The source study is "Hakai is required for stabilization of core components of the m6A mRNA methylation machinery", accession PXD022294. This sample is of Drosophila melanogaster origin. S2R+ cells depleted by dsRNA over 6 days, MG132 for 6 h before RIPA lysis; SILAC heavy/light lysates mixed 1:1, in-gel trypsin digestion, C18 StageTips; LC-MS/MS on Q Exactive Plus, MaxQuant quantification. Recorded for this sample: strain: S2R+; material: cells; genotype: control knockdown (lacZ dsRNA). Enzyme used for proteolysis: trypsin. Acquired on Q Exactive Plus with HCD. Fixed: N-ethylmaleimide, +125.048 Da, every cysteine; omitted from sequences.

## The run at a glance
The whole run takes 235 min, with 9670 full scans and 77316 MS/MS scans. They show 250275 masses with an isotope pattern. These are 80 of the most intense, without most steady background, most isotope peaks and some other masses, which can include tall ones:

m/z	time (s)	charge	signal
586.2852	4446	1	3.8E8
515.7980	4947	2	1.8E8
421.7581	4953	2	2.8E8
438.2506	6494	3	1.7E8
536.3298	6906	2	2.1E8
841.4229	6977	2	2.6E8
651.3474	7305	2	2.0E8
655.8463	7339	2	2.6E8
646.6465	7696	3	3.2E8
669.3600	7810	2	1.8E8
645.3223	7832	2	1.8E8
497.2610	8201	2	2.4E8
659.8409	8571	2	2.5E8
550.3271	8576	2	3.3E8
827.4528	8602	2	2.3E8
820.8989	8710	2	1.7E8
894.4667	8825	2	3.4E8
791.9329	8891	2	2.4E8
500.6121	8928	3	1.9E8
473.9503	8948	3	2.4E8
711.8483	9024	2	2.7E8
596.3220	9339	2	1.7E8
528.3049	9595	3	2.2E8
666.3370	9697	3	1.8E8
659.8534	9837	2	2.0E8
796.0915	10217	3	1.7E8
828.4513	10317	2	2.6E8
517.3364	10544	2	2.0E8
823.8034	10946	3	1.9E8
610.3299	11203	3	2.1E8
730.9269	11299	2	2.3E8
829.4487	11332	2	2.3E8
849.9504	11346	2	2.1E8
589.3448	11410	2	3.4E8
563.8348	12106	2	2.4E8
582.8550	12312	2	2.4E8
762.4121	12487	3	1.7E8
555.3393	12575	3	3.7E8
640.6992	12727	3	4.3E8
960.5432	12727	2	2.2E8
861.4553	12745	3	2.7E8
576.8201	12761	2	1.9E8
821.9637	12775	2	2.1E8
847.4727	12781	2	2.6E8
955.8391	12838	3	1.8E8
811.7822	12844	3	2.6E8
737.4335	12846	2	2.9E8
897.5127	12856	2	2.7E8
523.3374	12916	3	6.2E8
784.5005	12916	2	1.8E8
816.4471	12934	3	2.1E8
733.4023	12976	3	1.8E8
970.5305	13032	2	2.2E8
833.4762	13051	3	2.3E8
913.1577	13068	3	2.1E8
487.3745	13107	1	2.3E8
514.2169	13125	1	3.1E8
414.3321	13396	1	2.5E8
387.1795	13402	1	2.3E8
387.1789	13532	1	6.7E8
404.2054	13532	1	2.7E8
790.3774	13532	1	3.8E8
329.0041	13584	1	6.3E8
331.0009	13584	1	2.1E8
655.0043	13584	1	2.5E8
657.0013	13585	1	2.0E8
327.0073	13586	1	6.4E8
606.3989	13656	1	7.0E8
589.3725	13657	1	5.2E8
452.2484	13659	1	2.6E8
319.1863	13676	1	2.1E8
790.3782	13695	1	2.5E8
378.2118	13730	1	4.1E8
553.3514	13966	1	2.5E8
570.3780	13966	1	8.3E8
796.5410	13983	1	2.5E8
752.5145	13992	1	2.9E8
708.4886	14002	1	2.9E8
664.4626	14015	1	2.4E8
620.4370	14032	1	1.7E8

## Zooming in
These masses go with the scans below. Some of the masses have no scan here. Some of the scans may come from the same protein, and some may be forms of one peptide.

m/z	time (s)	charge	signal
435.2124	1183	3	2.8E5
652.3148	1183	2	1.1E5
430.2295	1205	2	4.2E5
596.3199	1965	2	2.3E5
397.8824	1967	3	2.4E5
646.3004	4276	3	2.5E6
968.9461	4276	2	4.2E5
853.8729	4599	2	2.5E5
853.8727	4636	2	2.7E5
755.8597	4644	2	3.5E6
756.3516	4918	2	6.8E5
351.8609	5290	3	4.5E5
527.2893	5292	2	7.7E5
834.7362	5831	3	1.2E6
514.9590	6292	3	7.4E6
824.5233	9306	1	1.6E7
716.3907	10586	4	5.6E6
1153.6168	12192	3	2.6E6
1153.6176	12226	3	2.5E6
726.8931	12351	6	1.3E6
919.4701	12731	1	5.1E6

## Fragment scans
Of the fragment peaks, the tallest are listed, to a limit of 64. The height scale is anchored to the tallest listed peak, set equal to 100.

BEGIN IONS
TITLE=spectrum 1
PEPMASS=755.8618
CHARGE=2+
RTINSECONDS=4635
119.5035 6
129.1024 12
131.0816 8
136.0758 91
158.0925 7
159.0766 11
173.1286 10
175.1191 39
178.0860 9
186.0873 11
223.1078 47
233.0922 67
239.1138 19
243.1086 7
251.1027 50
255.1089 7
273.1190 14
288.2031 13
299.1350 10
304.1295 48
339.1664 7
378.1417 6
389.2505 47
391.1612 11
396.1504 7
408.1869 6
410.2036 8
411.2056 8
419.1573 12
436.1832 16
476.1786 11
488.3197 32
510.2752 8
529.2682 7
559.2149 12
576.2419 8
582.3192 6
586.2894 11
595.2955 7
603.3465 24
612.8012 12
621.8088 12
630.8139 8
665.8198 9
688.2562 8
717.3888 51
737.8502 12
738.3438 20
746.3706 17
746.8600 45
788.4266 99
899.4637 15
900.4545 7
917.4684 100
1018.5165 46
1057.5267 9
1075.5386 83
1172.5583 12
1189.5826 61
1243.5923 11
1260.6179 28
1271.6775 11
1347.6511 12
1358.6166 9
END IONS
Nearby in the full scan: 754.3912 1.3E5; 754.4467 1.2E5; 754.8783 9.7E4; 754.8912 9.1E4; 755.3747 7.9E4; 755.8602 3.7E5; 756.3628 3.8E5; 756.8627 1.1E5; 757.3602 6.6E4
Labelled peaks: 131.08 is int. SA-CO; 136.08 is immonium Y; 158.09 is y1-NH3; 159.08 is int. SA; 175.12 is y1; 186.09 is int. AN; 223.11 is a2; 233.09 is b2-H2O; 243.11 is int. ANG; 251.10 is b2; 255.11 is int. SAN-H2O; 273.12 is int. SAN; 288.20 is y2; 304.13 is b3-H2O; 389.25 is y3; 408.19 is a4; 419.16 is b4-NH3; 436.18 is b4; 476.18 is b5-NH3; 488.32 is y4; 529.27 is y10-H2O²⁺; 576.24 is b6-H2O; 586.29 is y11-H2O²⁺; 595.30 is y11²⁺; 603.35 is y5; 621.81 is y12-H2O²⁺; 630.81 is y12²⁺; 665.82 is y13-NH3²⁺; 717.39 is y6; 746.86 is precursor-H2O²⁺; 788.43 is y7; 899.46 is y8-H2O; 917.47 is y8; 1018.52 is y9; 1057.53 is y10-H2O; 1075.54 is y10; 1172.56 is y11-NH3; 1189.58 is y11; 1243.59 is y12-NH3; 1260.62 is y12; 1347.65 is y13
Proposed peptide: YSANGTEANDVTLR (99%)

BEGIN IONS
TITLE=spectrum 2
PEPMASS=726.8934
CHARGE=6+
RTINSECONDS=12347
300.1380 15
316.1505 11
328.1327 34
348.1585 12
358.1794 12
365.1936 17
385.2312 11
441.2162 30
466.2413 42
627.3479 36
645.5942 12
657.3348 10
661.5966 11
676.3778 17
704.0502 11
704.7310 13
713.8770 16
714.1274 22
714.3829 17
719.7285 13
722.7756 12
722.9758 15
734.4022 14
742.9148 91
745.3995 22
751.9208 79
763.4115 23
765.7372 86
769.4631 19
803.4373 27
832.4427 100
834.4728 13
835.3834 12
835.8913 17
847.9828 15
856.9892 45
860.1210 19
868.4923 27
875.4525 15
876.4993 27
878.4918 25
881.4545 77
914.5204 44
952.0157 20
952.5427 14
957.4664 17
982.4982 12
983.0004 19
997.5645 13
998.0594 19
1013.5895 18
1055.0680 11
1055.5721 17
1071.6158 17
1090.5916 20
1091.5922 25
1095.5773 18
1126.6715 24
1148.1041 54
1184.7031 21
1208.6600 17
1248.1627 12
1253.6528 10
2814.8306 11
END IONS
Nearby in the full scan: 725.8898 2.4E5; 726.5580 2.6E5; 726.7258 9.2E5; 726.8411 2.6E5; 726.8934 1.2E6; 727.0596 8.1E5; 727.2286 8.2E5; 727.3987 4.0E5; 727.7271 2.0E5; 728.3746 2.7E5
Labelled peaks: 316.15 is int. SID; 348.16 is int. IM[+15.9949]S; 358.18 is int. PIM[+15.9949]; 365.19 is b3; 466.24 is b4; 627.35 is y11²⁺; 676.38 is b6; 742.91 is b14-H2O²⁺; 745.40 is b7-H2O; 751.92 is b14²⁺; 763.41 is b7; 765.74 is y20³⁺; 803.44 is y21³⁺; 832.44 is y22³⁺; 847.98 is b16-H2O²⁺; 856.99 is b16²⁺; 868.49 is y7; 876.50 is b8; 881.45 is y23³⁺; 997.56 is y17²⁺; 998.06 is y17²⁺ 13C; 1055.07 is y18²⁺; 1055.57 is y18²⁺ 13C; 1090.59 is y19²⁺; 1091.59 is b10; 1148.10 is y20²⁺; 1248.16 is y22²⁺
Proposed peptide: NLHTPLSITNKPVSPIM[+15.9949]SIDADTLIRQEAADKNSFFLIK selected as M+2 (90%)

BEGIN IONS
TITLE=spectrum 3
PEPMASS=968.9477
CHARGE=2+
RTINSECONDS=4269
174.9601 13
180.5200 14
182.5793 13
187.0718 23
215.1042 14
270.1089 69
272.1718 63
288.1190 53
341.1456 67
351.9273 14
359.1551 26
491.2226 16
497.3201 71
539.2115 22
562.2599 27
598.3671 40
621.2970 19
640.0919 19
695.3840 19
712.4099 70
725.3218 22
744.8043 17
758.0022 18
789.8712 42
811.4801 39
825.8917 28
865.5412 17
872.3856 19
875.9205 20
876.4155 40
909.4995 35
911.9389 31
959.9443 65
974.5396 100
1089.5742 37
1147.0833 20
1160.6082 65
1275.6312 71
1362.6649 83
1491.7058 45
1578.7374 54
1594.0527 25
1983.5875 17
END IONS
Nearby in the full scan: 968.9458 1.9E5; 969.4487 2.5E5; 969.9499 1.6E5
Labelled peaks: 187.07 is b2; 270.11 is b3-H2O; 272.17 is y2; 288.12 is b3; 341.15 is b4-H2O; 359.16 is b4; 497.32 is y4; 598.37 is y5; 695.38 is y6-NH3; 712.41 is y6; 789.87 is y14²⁺; 811.48 is y7; 875.92 is y16²⁺; 876.42 is y16²⁺ 13C; 959.94 is precursor-H2O²⁺; 974.54 is y8; 1089.57 is y9; 1160.61 is y10; 1275.63 is y11; 1362.66 is y12; 1491.71 is y13; 1578.74 is y14
Proposed peptide: DATASESDADYVNTPKPR (99%)

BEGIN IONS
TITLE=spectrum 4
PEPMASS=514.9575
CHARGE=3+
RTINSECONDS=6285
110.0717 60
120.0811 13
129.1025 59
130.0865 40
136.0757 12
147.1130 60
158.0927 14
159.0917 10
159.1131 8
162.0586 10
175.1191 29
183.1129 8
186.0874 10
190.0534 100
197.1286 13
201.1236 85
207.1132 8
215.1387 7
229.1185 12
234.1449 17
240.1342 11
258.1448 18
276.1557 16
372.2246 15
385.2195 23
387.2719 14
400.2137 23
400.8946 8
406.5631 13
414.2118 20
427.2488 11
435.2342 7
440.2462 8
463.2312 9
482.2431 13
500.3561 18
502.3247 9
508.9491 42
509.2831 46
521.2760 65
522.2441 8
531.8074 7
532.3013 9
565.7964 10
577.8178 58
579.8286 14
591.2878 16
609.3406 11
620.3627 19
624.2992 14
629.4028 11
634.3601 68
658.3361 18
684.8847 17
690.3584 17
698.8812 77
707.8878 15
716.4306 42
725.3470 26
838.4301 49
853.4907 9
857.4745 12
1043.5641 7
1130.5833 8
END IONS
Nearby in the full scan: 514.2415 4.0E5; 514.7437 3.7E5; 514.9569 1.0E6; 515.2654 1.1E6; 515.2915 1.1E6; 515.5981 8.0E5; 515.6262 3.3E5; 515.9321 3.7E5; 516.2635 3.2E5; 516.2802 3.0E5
Labelled peaks: 129.10 is y1-H2O; 130.09 is y1-NH3; 147.11 is y1; 258.14 is y2-H2O; 276.16 is y2; 385.22 is b3; 502.32 is y4; 509.28 is precursor-NH3³⁺; 521.28 is b9²⁺; 577.82 is b10²⁺; 579.83 is y10²⁺; 634.36 is b11²⁺; 684.88 is y12-H2O²⁺; 698.88 is b12²⁺
Proposed peptide: RLDASIRNDLLEK (90%)

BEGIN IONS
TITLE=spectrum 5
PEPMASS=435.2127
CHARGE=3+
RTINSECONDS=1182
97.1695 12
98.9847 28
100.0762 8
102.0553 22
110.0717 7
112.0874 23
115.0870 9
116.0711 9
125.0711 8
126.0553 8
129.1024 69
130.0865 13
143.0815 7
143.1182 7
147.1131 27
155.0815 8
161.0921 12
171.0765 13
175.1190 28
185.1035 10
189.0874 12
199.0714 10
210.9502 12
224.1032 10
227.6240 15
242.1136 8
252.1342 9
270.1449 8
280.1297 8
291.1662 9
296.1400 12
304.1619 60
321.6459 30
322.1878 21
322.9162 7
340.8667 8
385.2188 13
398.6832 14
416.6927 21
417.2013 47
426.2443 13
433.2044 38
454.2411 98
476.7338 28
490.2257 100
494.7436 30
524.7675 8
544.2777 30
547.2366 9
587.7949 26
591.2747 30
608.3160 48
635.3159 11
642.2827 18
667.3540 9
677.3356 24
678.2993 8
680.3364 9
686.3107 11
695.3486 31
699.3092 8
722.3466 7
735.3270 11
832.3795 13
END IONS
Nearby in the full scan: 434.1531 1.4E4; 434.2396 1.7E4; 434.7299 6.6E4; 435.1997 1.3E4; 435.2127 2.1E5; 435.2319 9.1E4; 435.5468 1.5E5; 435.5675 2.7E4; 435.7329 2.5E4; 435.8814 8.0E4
Labelled peaks: 102.06 is a1; 112.09 is immonium R-NH3; 155.08 is int. PG; 175.12 is y1; 189.09 is a2; 199.07 is b2-H2O; 224.10 is int. PGS-H2O; 227.62 is b4-H2O²⁺; 242.11 is int. PGS; 296.14 is y5²⁺; 304.16 is y2; 416.69 is y8²⁺; 433.20 is y3; 454.24 is b4-H2O; 490.23 is y4; 494.74 is y9²⁺; 544.28 is y10²⁺; 587.79 is y11²⁺; 591.27 is y5; 608.32 is b6-H2O; 678.30 is y6; 695.35 is b7-H2O; 735.33 is y7; 832.38 is y8
Proposed peptide: ESVRPGSTGEER (99%)

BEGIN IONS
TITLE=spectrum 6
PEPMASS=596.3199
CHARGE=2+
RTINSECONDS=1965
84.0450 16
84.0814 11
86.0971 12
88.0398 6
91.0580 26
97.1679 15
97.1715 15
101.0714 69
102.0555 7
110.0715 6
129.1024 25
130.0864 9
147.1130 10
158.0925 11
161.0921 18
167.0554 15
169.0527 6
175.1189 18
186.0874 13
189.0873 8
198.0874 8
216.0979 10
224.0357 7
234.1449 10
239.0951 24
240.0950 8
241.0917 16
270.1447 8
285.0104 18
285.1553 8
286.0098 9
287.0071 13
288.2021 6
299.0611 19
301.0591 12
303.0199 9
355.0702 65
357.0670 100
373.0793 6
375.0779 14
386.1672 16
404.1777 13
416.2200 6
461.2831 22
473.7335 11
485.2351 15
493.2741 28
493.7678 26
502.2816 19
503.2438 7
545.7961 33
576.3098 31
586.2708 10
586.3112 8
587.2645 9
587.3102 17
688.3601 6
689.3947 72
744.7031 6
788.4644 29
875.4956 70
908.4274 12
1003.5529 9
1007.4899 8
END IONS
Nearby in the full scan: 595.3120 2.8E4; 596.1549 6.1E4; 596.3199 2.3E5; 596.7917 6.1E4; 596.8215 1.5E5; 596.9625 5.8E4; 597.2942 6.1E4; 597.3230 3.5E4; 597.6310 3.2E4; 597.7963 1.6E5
Labelled peaks: 84.05 is immonium Q-NH3; 84.08 is immonium K-NH3; 86.10 is immonium L/I; 88.04 is immonium D; 101.07 is immonium Q; 158.09 is y1-NH3; 161.09 is a2; 175.12 is y1; 189.09 is b2; 198.09 is int. SQ-H2O; 216.10 is int. SQ; 386.17 is b4-H2O; 404.18 is b4; 461.28 is y4; 485.24 is b5-H2O; 493.27 is y9-H2O²⁺; 493.77 is y9-NH3²⁺; 502.28 is y9²⁺; 503.24 is b5; 545.80 is y10²⁺; 576.31 is y5; 587.31 is precursor-H2O²⁺; 689.39 is y6; 788.46 is y7; 875.50 is y8; 1003.55 is y9
Proposed peptide: TSQSVIDASKR (99%)

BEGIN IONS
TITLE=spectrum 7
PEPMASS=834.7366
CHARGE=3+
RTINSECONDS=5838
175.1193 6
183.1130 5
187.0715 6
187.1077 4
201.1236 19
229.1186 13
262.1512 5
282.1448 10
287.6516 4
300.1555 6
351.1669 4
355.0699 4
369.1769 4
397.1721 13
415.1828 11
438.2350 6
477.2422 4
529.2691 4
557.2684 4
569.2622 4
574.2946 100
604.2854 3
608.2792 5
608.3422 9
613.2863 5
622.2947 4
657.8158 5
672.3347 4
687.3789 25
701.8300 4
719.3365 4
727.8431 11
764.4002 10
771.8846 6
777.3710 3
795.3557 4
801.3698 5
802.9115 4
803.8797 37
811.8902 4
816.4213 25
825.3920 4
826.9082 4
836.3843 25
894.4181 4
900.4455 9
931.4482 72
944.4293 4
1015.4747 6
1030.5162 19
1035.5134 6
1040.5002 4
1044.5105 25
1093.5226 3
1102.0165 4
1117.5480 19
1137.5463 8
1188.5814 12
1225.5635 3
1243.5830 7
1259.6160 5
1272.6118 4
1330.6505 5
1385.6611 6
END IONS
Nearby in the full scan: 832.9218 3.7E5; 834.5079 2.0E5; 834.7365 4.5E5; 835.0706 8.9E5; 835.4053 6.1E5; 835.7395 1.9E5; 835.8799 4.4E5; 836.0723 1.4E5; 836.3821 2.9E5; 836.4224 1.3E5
Labelled peaks: 175.12 is y1; 187.07 is int. AD; 187.11 is int. SV; 201.12 is a2; 229.12 is b2; 262.15 is y2; 282.14 is b3-H2O; 287.65 is y5²⁺; 300.16 is b3; 397.17 is b4-H2O; 415.18 is b4; 477.24 is y4; 557.27 is y5-NH3; 574.29 is y5; 613.29 is b6; 622.29 is b12²⁺; 657.82 is b13²⁺; 687.38 is y6; 727.84 is b15-H2O²⁺; 777.37 is b16-H2O²⁺; 801.37 is b8; 816.42 is y7; 931.45 is y8; 1030.52 is y9; 1035.51 is y20-H2O²⁺; 1044.51 is y20²⁺; 1093.52 is y21-NH3²⁺; 1117.55 is y10; 1137.55 is y22²⁺; 1188.58 is y11; 1225.56 is b12-H2O; 1243.58 is b12; 1259.62 is y12; 1330.65 is y13; 1385.66 is b14
Proposed peptide: EVADPTTSKNEAAASVDELPSQSR (99%)

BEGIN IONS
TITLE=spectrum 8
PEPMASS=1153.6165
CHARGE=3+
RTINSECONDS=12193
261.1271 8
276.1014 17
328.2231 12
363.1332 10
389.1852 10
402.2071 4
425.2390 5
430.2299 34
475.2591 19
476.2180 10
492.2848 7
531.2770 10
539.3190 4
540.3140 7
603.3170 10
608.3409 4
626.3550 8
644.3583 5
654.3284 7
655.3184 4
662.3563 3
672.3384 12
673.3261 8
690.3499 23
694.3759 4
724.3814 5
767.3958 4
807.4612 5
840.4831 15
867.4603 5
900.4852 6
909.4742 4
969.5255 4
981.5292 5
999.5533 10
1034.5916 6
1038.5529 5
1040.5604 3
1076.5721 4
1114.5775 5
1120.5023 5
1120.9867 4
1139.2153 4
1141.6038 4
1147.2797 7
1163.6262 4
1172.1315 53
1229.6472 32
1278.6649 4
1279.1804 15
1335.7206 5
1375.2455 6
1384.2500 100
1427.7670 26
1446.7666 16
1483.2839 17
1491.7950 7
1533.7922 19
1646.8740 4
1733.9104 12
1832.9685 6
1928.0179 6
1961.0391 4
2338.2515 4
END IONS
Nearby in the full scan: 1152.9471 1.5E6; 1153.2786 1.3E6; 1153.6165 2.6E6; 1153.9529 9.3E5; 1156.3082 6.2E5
Labelled peaks: 261.13 is int. LM[+15.9949]; 276.10 is int. M[+15.9949]Q; 328.22 is b3; 363.13 is int. M[+15.9949]QS; 389.19 is int. LM[+15.9949]Q; 425.24 is int. PLVD; 430.23 is y4; 475.26 is b4; 476.22 is int. LM[+15.9949]QS; 531.28 is y5; 539.32 is b5-CH4SO; 603.32 is b5; 626.36 is y6-H2O; 644.36 is y6; 662.36 is a6; 672.34 is b6-H2O; 673.33 is b6-NH3; 690.35 is b6; 767.40 is y15²⁺; 840.48 is y8; 867.46 is y17²⁺; 900.49 is b8; 969.53 is y9; 999.55 is b9; 1040.56 is y10; 1114.58 is b10; 1141.60 is y11; 1147.28 is precursor-NH3³⁺; 1163.63 is y23-NH3²⁺; 1172.13 is y23²⁺; 1229.65 is y24²⁺; 1278.66 is y12; 1279.18 is y25²⁺; 1335.72 is y26²⁺; 1375.25 is y27-H2O²⁺; 1384.25 is y27²⁺; 1427.77 is y28²⁺; 1446.77 is y14; 1483.28 is y29-NH3²⁺; 1491.80 is y29²⁺; 1533.79 is y15; 1646.87 is y16; 1733.91 is y17; 1832.97 is y18; 1961.04 is y19
Proposed peptide: TLLM[+15.9949]QSPLVDPTAIQVSISPAHTAEPVLTPGEK selected as M+2 (99%)

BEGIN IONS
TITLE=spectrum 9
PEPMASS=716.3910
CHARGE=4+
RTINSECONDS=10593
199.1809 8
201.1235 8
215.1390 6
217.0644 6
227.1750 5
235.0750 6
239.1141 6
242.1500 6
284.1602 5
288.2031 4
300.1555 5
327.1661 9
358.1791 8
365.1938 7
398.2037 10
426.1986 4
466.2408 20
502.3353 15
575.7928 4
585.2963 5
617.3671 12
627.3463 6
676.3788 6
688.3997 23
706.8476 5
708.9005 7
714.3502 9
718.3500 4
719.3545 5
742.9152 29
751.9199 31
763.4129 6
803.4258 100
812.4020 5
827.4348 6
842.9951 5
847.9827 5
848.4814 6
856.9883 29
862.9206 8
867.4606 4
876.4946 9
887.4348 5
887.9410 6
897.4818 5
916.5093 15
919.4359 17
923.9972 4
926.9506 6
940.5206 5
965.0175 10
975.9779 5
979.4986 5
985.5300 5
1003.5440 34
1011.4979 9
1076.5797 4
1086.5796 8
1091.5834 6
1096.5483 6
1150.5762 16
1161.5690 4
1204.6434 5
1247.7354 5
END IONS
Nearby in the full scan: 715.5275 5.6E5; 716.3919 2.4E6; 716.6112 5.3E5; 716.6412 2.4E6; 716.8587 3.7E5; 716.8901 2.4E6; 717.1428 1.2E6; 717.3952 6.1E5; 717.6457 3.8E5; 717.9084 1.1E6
Labelled peaks: 199.18 is int. LI-CO; 201.12 is int. LS; 215.14 is int. IT; 217.06 is int. M[+15.9949]S-H2O; 227.18 is int. LI; 235.08 is int. M[+15.9949]S; 239.11 is int. HT; 284.16 is int. PVS; 288.20 is y2; 300.16 is int. IDA; 358.18 is int. PIM[+15.9949]; 365.19 is b3; 466.24 is b4; 502.34 is y4; 575.79 is y10²⁺; 617.37 is y5; 676.38 is b6; 688.40 is y6; 742.92 is b14-H2O²⁺; 751.92 is b14²⁺; 763.41 is b7; 803.43 is y7; 847.98 is b16-H2O²⁺; 848.48 is b16-NH3²⁺; 856.99 is b16²⁺; 876.49 is b8; 916.51 is y8; 965.02 is b18-H2O²⁺; 985.53 is y9-H2O; 1003.54 is y9; 1086.58 is y10-CH4SO; 1091.58 is b10; 1150.58 is y10
Proposed peptide: NLHTPLSITNKPVSPIM[+15.9949]SIDADTLIR (99%)

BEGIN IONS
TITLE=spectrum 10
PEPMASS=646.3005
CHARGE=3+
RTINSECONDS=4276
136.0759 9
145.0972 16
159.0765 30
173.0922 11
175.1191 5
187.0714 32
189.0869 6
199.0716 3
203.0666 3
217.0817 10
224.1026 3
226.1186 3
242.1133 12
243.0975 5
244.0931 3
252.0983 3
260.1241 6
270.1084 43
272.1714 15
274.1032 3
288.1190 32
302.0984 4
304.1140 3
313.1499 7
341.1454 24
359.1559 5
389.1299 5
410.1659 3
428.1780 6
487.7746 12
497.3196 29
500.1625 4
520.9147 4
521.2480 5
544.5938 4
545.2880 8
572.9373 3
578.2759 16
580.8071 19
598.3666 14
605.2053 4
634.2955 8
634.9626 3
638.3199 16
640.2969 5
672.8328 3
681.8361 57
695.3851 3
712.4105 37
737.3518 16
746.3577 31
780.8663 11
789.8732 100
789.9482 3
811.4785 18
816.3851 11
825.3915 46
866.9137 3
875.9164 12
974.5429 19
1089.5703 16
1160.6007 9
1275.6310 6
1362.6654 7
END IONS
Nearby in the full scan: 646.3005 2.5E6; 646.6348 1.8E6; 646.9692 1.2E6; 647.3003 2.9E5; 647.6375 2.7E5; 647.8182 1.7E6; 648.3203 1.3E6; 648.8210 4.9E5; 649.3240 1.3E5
The same neutral mass as scan 3, in a different charge state and at about the same time. Recurring here: scan 3's y7, y8, y9, y10, y11, y12, y14²⁺ and y16²⁺.
Labelled peaks: 136.08 is immonium Y; 145.10 is int. AT-CO; 159.08 is a2; 173.09 is int. AT; 175.12 is y1; 187.07 is b2; 189.09 is int. SE-CO; 199.07 is int. SE-H2O; 203.07 is int. SD; 217.08 is int. SE; 260.12 is a3; 270.11 is b3-H2O; 272.17 is y2; 274.10 is int. SDA; 288.12 is b3; 302.10 is int. DAD; 304.11 is int. SES; 313.15 is int. NTP; 341.15 is b4-H2O; 359.16 is b4; 389.13 is int. SDAD; 428.18 is b5-H2O; 487.77 is y8²⁺; 497.32 is y4; 545.29 is y9²⁺; 580.81 is y10²⁺; 598.37 is y5; 638.32 is y11²⁺; 640.30 is precursor-H2O³⁺; 672.83 is y12-H2O²⁺; 681.84 is y12²⁺; 695.39 is y6-NH3; 712.41 is y6; 737.35 is y13-H2O²⁺; 746.36 is y13²⁺; 780.87 is y14-H2O²⁺; 789.87 is y14²⁺; 811.48 is y7; 816.39 is y15-H2O²⁺; 825.39 is y15²⁺; 866.91 is y16-H2O²⁺; 875.92 is y16²⁺; 974.54 is y8; 1089.57 is y9; 1160.60 is y10; 1275.63 is y11; 1362.67 is y12
Proposed peptide: DATASESDADYVNTPKPR (99%)

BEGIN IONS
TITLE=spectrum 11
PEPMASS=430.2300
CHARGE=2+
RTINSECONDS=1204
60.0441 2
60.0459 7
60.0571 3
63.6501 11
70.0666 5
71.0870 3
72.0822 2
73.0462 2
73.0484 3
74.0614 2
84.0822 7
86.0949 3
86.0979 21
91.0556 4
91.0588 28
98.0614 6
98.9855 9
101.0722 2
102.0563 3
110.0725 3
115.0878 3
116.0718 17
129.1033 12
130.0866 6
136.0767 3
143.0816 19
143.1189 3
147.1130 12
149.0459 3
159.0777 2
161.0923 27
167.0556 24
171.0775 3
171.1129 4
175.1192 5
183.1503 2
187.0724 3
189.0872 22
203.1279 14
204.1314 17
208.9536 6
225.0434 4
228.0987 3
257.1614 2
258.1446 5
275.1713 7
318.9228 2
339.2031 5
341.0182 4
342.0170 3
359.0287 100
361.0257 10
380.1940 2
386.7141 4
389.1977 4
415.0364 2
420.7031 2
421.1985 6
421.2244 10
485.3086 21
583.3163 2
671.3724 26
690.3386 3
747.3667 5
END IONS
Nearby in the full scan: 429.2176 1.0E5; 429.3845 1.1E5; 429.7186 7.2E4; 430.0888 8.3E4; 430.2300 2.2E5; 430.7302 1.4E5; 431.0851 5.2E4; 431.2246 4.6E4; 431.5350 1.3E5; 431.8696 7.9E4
Labelled peaks: 60.04 is a1; 70.07 is immonium P; 74.06 is immonium T; 84.08 is immonium K-NH3; 86.10 is immonium L/I; 101.07 is immonium Q; 102.06 is immonium E; 129.10 is y1-H2O; 130.09 is y1-NH3; 147.11 is y1; 161.09 is a2; 171.08 is b2-H2O; 189.09 is b2; 228.10 is b3-H2O; 257.16 is y2-H2O; 258.14 is y2-NH3; 275.17 is y2; 339.20 is int. PIQ; 386.71 is y7²⁺; 421.22 is precursor-H2O²⁺; 485.31 is y4; 671.37 is y6
Proposed peptide: STGEPIQK (99%)

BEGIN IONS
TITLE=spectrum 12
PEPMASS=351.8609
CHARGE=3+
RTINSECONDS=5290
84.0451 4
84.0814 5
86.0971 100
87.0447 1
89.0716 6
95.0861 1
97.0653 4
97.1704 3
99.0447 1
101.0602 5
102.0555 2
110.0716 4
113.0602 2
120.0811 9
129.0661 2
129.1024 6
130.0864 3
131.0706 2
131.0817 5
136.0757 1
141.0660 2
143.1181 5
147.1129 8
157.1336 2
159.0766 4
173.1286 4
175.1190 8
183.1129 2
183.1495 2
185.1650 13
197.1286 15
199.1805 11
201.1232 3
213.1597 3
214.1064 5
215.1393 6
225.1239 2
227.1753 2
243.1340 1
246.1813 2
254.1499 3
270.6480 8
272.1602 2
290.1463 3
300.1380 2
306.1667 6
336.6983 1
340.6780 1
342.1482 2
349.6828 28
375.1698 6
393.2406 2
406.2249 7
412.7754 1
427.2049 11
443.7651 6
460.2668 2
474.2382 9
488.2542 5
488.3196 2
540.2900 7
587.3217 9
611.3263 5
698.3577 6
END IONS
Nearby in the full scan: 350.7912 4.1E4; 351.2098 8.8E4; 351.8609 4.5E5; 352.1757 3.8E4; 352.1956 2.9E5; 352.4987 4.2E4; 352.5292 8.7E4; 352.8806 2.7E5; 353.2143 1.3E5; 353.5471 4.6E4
Labelled peaks: 84.05 is immonium E-H2O; 86.10 is immonium L/I; 102.06 is a1; 110.07 is immonium H; 131.08 is int. SA-CO; 141.07 is int. SA-H2O; 159.08 is int. SA; 173.13 is int. LS-CO; 175.12 is y1; 183.11 is int. LS-H2O; 199.18 is int. LL-CO; 201.12 is int. LS; 214.11 is y3²⁺; 215.14 is a2; 225.12 is b2-H2O; 227.18 is int. LL; 243.13 is b2; 254.15 is int. LSA-H2O; 270.65 is y4²⁺; 272.16 is int. LSA; 290.15 is y2; 306.17 is y5²⁺; 340.68 is y6-H2O²⁺; 349.68 is y6²⁺; 406.22 is y7²⁺; 427.20 is y3; 540.29 is y4; 611.33 is y5; 698.36 is y6
Proposed peptide: ELLSALHDR (99%)

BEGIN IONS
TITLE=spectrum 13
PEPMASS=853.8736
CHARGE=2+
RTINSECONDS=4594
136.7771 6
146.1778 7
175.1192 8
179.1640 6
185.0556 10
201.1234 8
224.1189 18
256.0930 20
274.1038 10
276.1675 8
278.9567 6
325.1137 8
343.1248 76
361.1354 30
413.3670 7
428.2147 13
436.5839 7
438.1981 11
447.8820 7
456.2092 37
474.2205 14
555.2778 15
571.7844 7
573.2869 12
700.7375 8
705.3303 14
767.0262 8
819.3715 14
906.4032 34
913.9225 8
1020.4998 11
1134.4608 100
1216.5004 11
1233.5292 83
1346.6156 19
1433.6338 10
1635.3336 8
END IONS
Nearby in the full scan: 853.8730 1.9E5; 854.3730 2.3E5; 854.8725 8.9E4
Labelled peaks: 175.12 is y1; 185.06 is b2-H2O; 201.12 is int. SI; 256.09 is b3-H2O; 274.10 is b3; 276.17 is y2; 343.12 is b4-H2O; 361.14 is b4; 456.21 is b5-H2O; 474.22 is b5; 555.28 is b6-H2O; 573.29 is b6; 705.33 is y6; 819.37 is y7; 906.40 is y8; 1134.46 is y9; 1216.50 is y10-NH3; 1233.53 is y10; 1346.62 is y11; 1433.63 is y12
Proposed peptide: DSASIVCSNNSNNTR (99%)

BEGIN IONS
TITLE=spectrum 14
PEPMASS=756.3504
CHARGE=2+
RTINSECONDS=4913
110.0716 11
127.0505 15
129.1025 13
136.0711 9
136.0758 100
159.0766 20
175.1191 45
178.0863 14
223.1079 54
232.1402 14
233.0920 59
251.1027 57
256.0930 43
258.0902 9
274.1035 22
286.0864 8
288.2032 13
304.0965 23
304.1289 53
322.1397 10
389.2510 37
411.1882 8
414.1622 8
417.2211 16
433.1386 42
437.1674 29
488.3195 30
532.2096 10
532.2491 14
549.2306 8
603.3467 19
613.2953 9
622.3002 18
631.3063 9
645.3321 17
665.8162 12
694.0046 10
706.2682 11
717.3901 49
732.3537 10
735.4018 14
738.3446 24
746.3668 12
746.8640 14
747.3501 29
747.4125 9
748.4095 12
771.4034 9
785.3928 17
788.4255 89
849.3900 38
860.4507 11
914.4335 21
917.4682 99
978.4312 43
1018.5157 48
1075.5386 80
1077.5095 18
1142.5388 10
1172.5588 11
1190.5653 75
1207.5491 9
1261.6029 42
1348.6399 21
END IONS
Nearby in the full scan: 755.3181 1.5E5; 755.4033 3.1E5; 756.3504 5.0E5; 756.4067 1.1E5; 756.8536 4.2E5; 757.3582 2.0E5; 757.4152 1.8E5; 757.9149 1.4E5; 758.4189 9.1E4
Relative to scan 1, the neutral mass is about 0.98 Da heavier. Recurring here: scan 1's y3, y4, y5, y6, y7, y8, y9 and y10. Shifted by that mass, divided by the ion's charge: scan 1's b4 to 437.17, y11 to 1190.57, y12 to 1261.60, y12²⁺ to 631.31, y13 to 1348.64.
Labelled peaks: 136.08 is immonium Y; 159.08 is int. SA; 175.12 is y1; 223.11 is a2; 233.09 is b2-H2O; 251.10 is b2; 256.09 is int. SAN[+0.9840]-H2O; 274.10 is int. SAN[+0.9840]; 288.20 is y2; 304.13 is b3-H2O; 322.14 is b3; 389.25 is y3; 437.17 is b4; 488.32 is y4; 603.35 is y5; 622.30 is y12-H2O²⁺; 631.31 is y12²⁺; 665.82 is y13-H2O²⁺; 706.27 is b7-H2O; 717.39 is y6; 747.35 is precursor-H2O²⁺; 771.40 is y7-NH3; 788.43 is y7; 917.47 is y8; 1018.52 is y9; 1075.54 is y10; 1172.56 is y11-H2O; 1190.57 is y11; 1261.60 is y12; 1348.64 is y13
Proposed peptide: YSAN[+0.9840]GTEANDVTLR (99%)

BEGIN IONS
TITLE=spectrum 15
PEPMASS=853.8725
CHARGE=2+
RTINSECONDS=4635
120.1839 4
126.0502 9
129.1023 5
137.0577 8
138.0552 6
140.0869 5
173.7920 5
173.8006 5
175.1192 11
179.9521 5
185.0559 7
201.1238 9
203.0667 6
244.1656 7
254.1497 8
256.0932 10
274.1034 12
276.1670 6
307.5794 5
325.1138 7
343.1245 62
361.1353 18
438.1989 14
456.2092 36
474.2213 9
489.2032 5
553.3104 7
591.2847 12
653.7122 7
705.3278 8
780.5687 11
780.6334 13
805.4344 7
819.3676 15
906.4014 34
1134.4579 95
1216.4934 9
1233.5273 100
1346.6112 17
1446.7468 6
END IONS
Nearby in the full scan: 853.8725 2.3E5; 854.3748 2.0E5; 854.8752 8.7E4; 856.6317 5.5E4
The same precursor as scan 13. Shared peaks include that scan's y1, y2, y6, y7, y8, y9, y10 and y11.
Labelled peaks: 175.12 is y1; 185.06 is b2-H2O; 201.12 is int. SI; 203.07 is b2; 256.09 is b3-H2O; 274.10 is b3; 276.17 is y2; 343.12 is b4-H2O; 361.14 is b4; 456.21 is b5-H2O; 474.22 is b5; 591.28 is y5; 705.33 is y6; 819.37 is y7; 906.40 is y8; 1134.46 is y9; 1216.49 is y10-NH3; 1233.53 is y10; 1346.61 is y11
Proposed peptide: DSASIVCSNNSNNTR (99%)

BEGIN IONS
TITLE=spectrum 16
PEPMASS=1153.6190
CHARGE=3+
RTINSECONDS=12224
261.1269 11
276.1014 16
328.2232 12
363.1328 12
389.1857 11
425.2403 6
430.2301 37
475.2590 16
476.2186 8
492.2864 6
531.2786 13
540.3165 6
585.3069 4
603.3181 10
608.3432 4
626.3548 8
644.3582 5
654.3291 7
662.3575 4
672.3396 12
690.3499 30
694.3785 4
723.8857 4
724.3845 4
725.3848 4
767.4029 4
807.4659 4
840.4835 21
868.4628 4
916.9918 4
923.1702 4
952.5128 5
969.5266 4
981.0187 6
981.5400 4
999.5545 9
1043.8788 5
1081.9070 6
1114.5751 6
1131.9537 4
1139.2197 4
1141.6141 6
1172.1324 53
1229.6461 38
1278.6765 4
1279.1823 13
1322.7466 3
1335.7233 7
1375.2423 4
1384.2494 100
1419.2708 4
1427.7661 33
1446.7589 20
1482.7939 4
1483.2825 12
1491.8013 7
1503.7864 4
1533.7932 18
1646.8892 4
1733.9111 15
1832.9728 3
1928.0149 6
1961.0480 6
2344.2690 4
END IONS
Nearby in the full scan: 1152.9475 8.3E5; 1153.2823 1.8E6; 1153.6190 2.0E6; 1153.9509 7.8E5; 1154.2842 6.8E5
Labelled peaks: 261.13 is int. LM[+15.9949]; 276.10 is int. M[+15.9949]Q; 328.22 is b3; 363.13 is int. M[+15.9949]QS; 389.19 is int. LM[+15.9949]Q; 425.24 is int. PLVD; 430.23 is y4; 475.26 is b4; 476.22 is int. LM[+15.9949]QS; 531.28 is y5; 585.31 is b5-H2O; 603.32 is b5; 626.35 is y6-H2O; 644.36 is y6; 662.36 is a6; 672.34 is b6-H2O; 690.35 is b6; 723.89 is y14²⁺; 724.38 is y14²⁺ 13C; 767.40 is y15²⁺; 840.48 is y8; 916.99 is y18²⁺; 969.53 is y9; 981.02 is y19²⁺; 981.54 is b9-H2O; 999.55 is b9; 1043.88 is y30³⁺; 1114.58 is b10; 1141.61 is y11; 1172.13 is y23²⁺; 1229.65 is y24²⁺; 1278.68 is y12; 1279.18 is y25²⁺; 1335.72 is y26²⁺; 1375.24 is y27-H2O²⁺; 1384.25 is y27²⁺; 1427.77 is y28²⁺; 1446.76 is y14; 1482.79 is y29-H2O²⁺; 1483.28 is y29-NH3²⁺; 1491.80 is y29²⁺; 1533.79 is y15; 1646.89 is y16; 1733.91 is y17; 1832.97 is y18; 1961.05 is y19
Proposed peptide: TLLM[+15.9949]QSPLVDPTAIQVSISPAHTAEPVLTPGEK selected as M+2 (99%)

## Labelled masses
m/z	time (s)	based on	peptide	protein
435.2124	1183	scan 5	ESVRPGSTGEER	RhoGEF2
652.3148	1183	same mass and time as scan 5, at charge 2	ESVRPGSTGEER	RhoGEF2
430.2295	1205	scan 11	STGEPIQK	RhoGEF2
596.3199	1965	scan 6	TSQSVIDASKR	RhoGEF2
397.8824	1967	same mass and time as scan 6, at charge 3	TSQSVIDASKR	RhoGEF2
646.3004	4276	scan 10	DATASESDADYVNTPKPR	RhoGEF2
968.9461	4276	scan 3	DATASESDADYVNTPKPR	RhoGEF2
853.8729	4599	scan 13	DSASIVCSNNSNNTR	RhoGEF2
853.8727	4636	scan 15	DSASIVCSNNSNNTR	RhoGEF2
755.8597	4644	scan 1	YSANGTEANDVTLR	RhoGEF2
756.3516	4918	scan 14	YSAN[+0.9840]GTEANDVTLR	RhoGEF2
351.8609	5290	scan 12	ELLSALHDR	RhoGEF2
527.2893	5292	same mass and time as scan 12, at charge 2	ELLSALHDR	RhoGEF2
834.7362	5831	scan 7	EVADPTTSKNEAAASVDELPSQSR	RhoGEF2
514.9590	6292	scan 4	RLDASIRNDLLEK	RhoGEF2
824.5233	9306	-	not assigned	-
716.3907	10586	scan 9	NLHTPLSITNKPVSPIM[+15.9949]SIDADTLIR	RhoGEF2
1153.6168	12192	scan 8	TLLM[+15.9949]QSPLVDPTAIQVSISPAHTAEPVLTPGEK selected as M+2	RhoGEF2
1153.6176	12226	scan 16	TLLM[+15.9949]QSPLVDPTAIQVSISPAHTAEPVLTPGEK selected as M+2	RhoGEF2
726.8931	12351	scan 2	NLHTPLSITNKPVSPIM[+15.9949]SIDADTLIRQEAADKNSFFLIK selected as M+2	RhoGEF2
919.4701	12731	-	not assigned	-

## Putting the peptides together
- Scans 1, 2, 3, 4, 5, 6, 7, 8, 9, 10, 11, 12, 13, 14, 15 and 16: 12 peptides of Shar pei/DRhoGEF2 (RhoGEF2, O44381). These scans cover residues 1809-1847, 1966-1983, 1997-2018, 2025-2036, 2050-2097, 2100-2112, 2279-2289, 2345-2368 and 2482-2490 of its 2559 residues.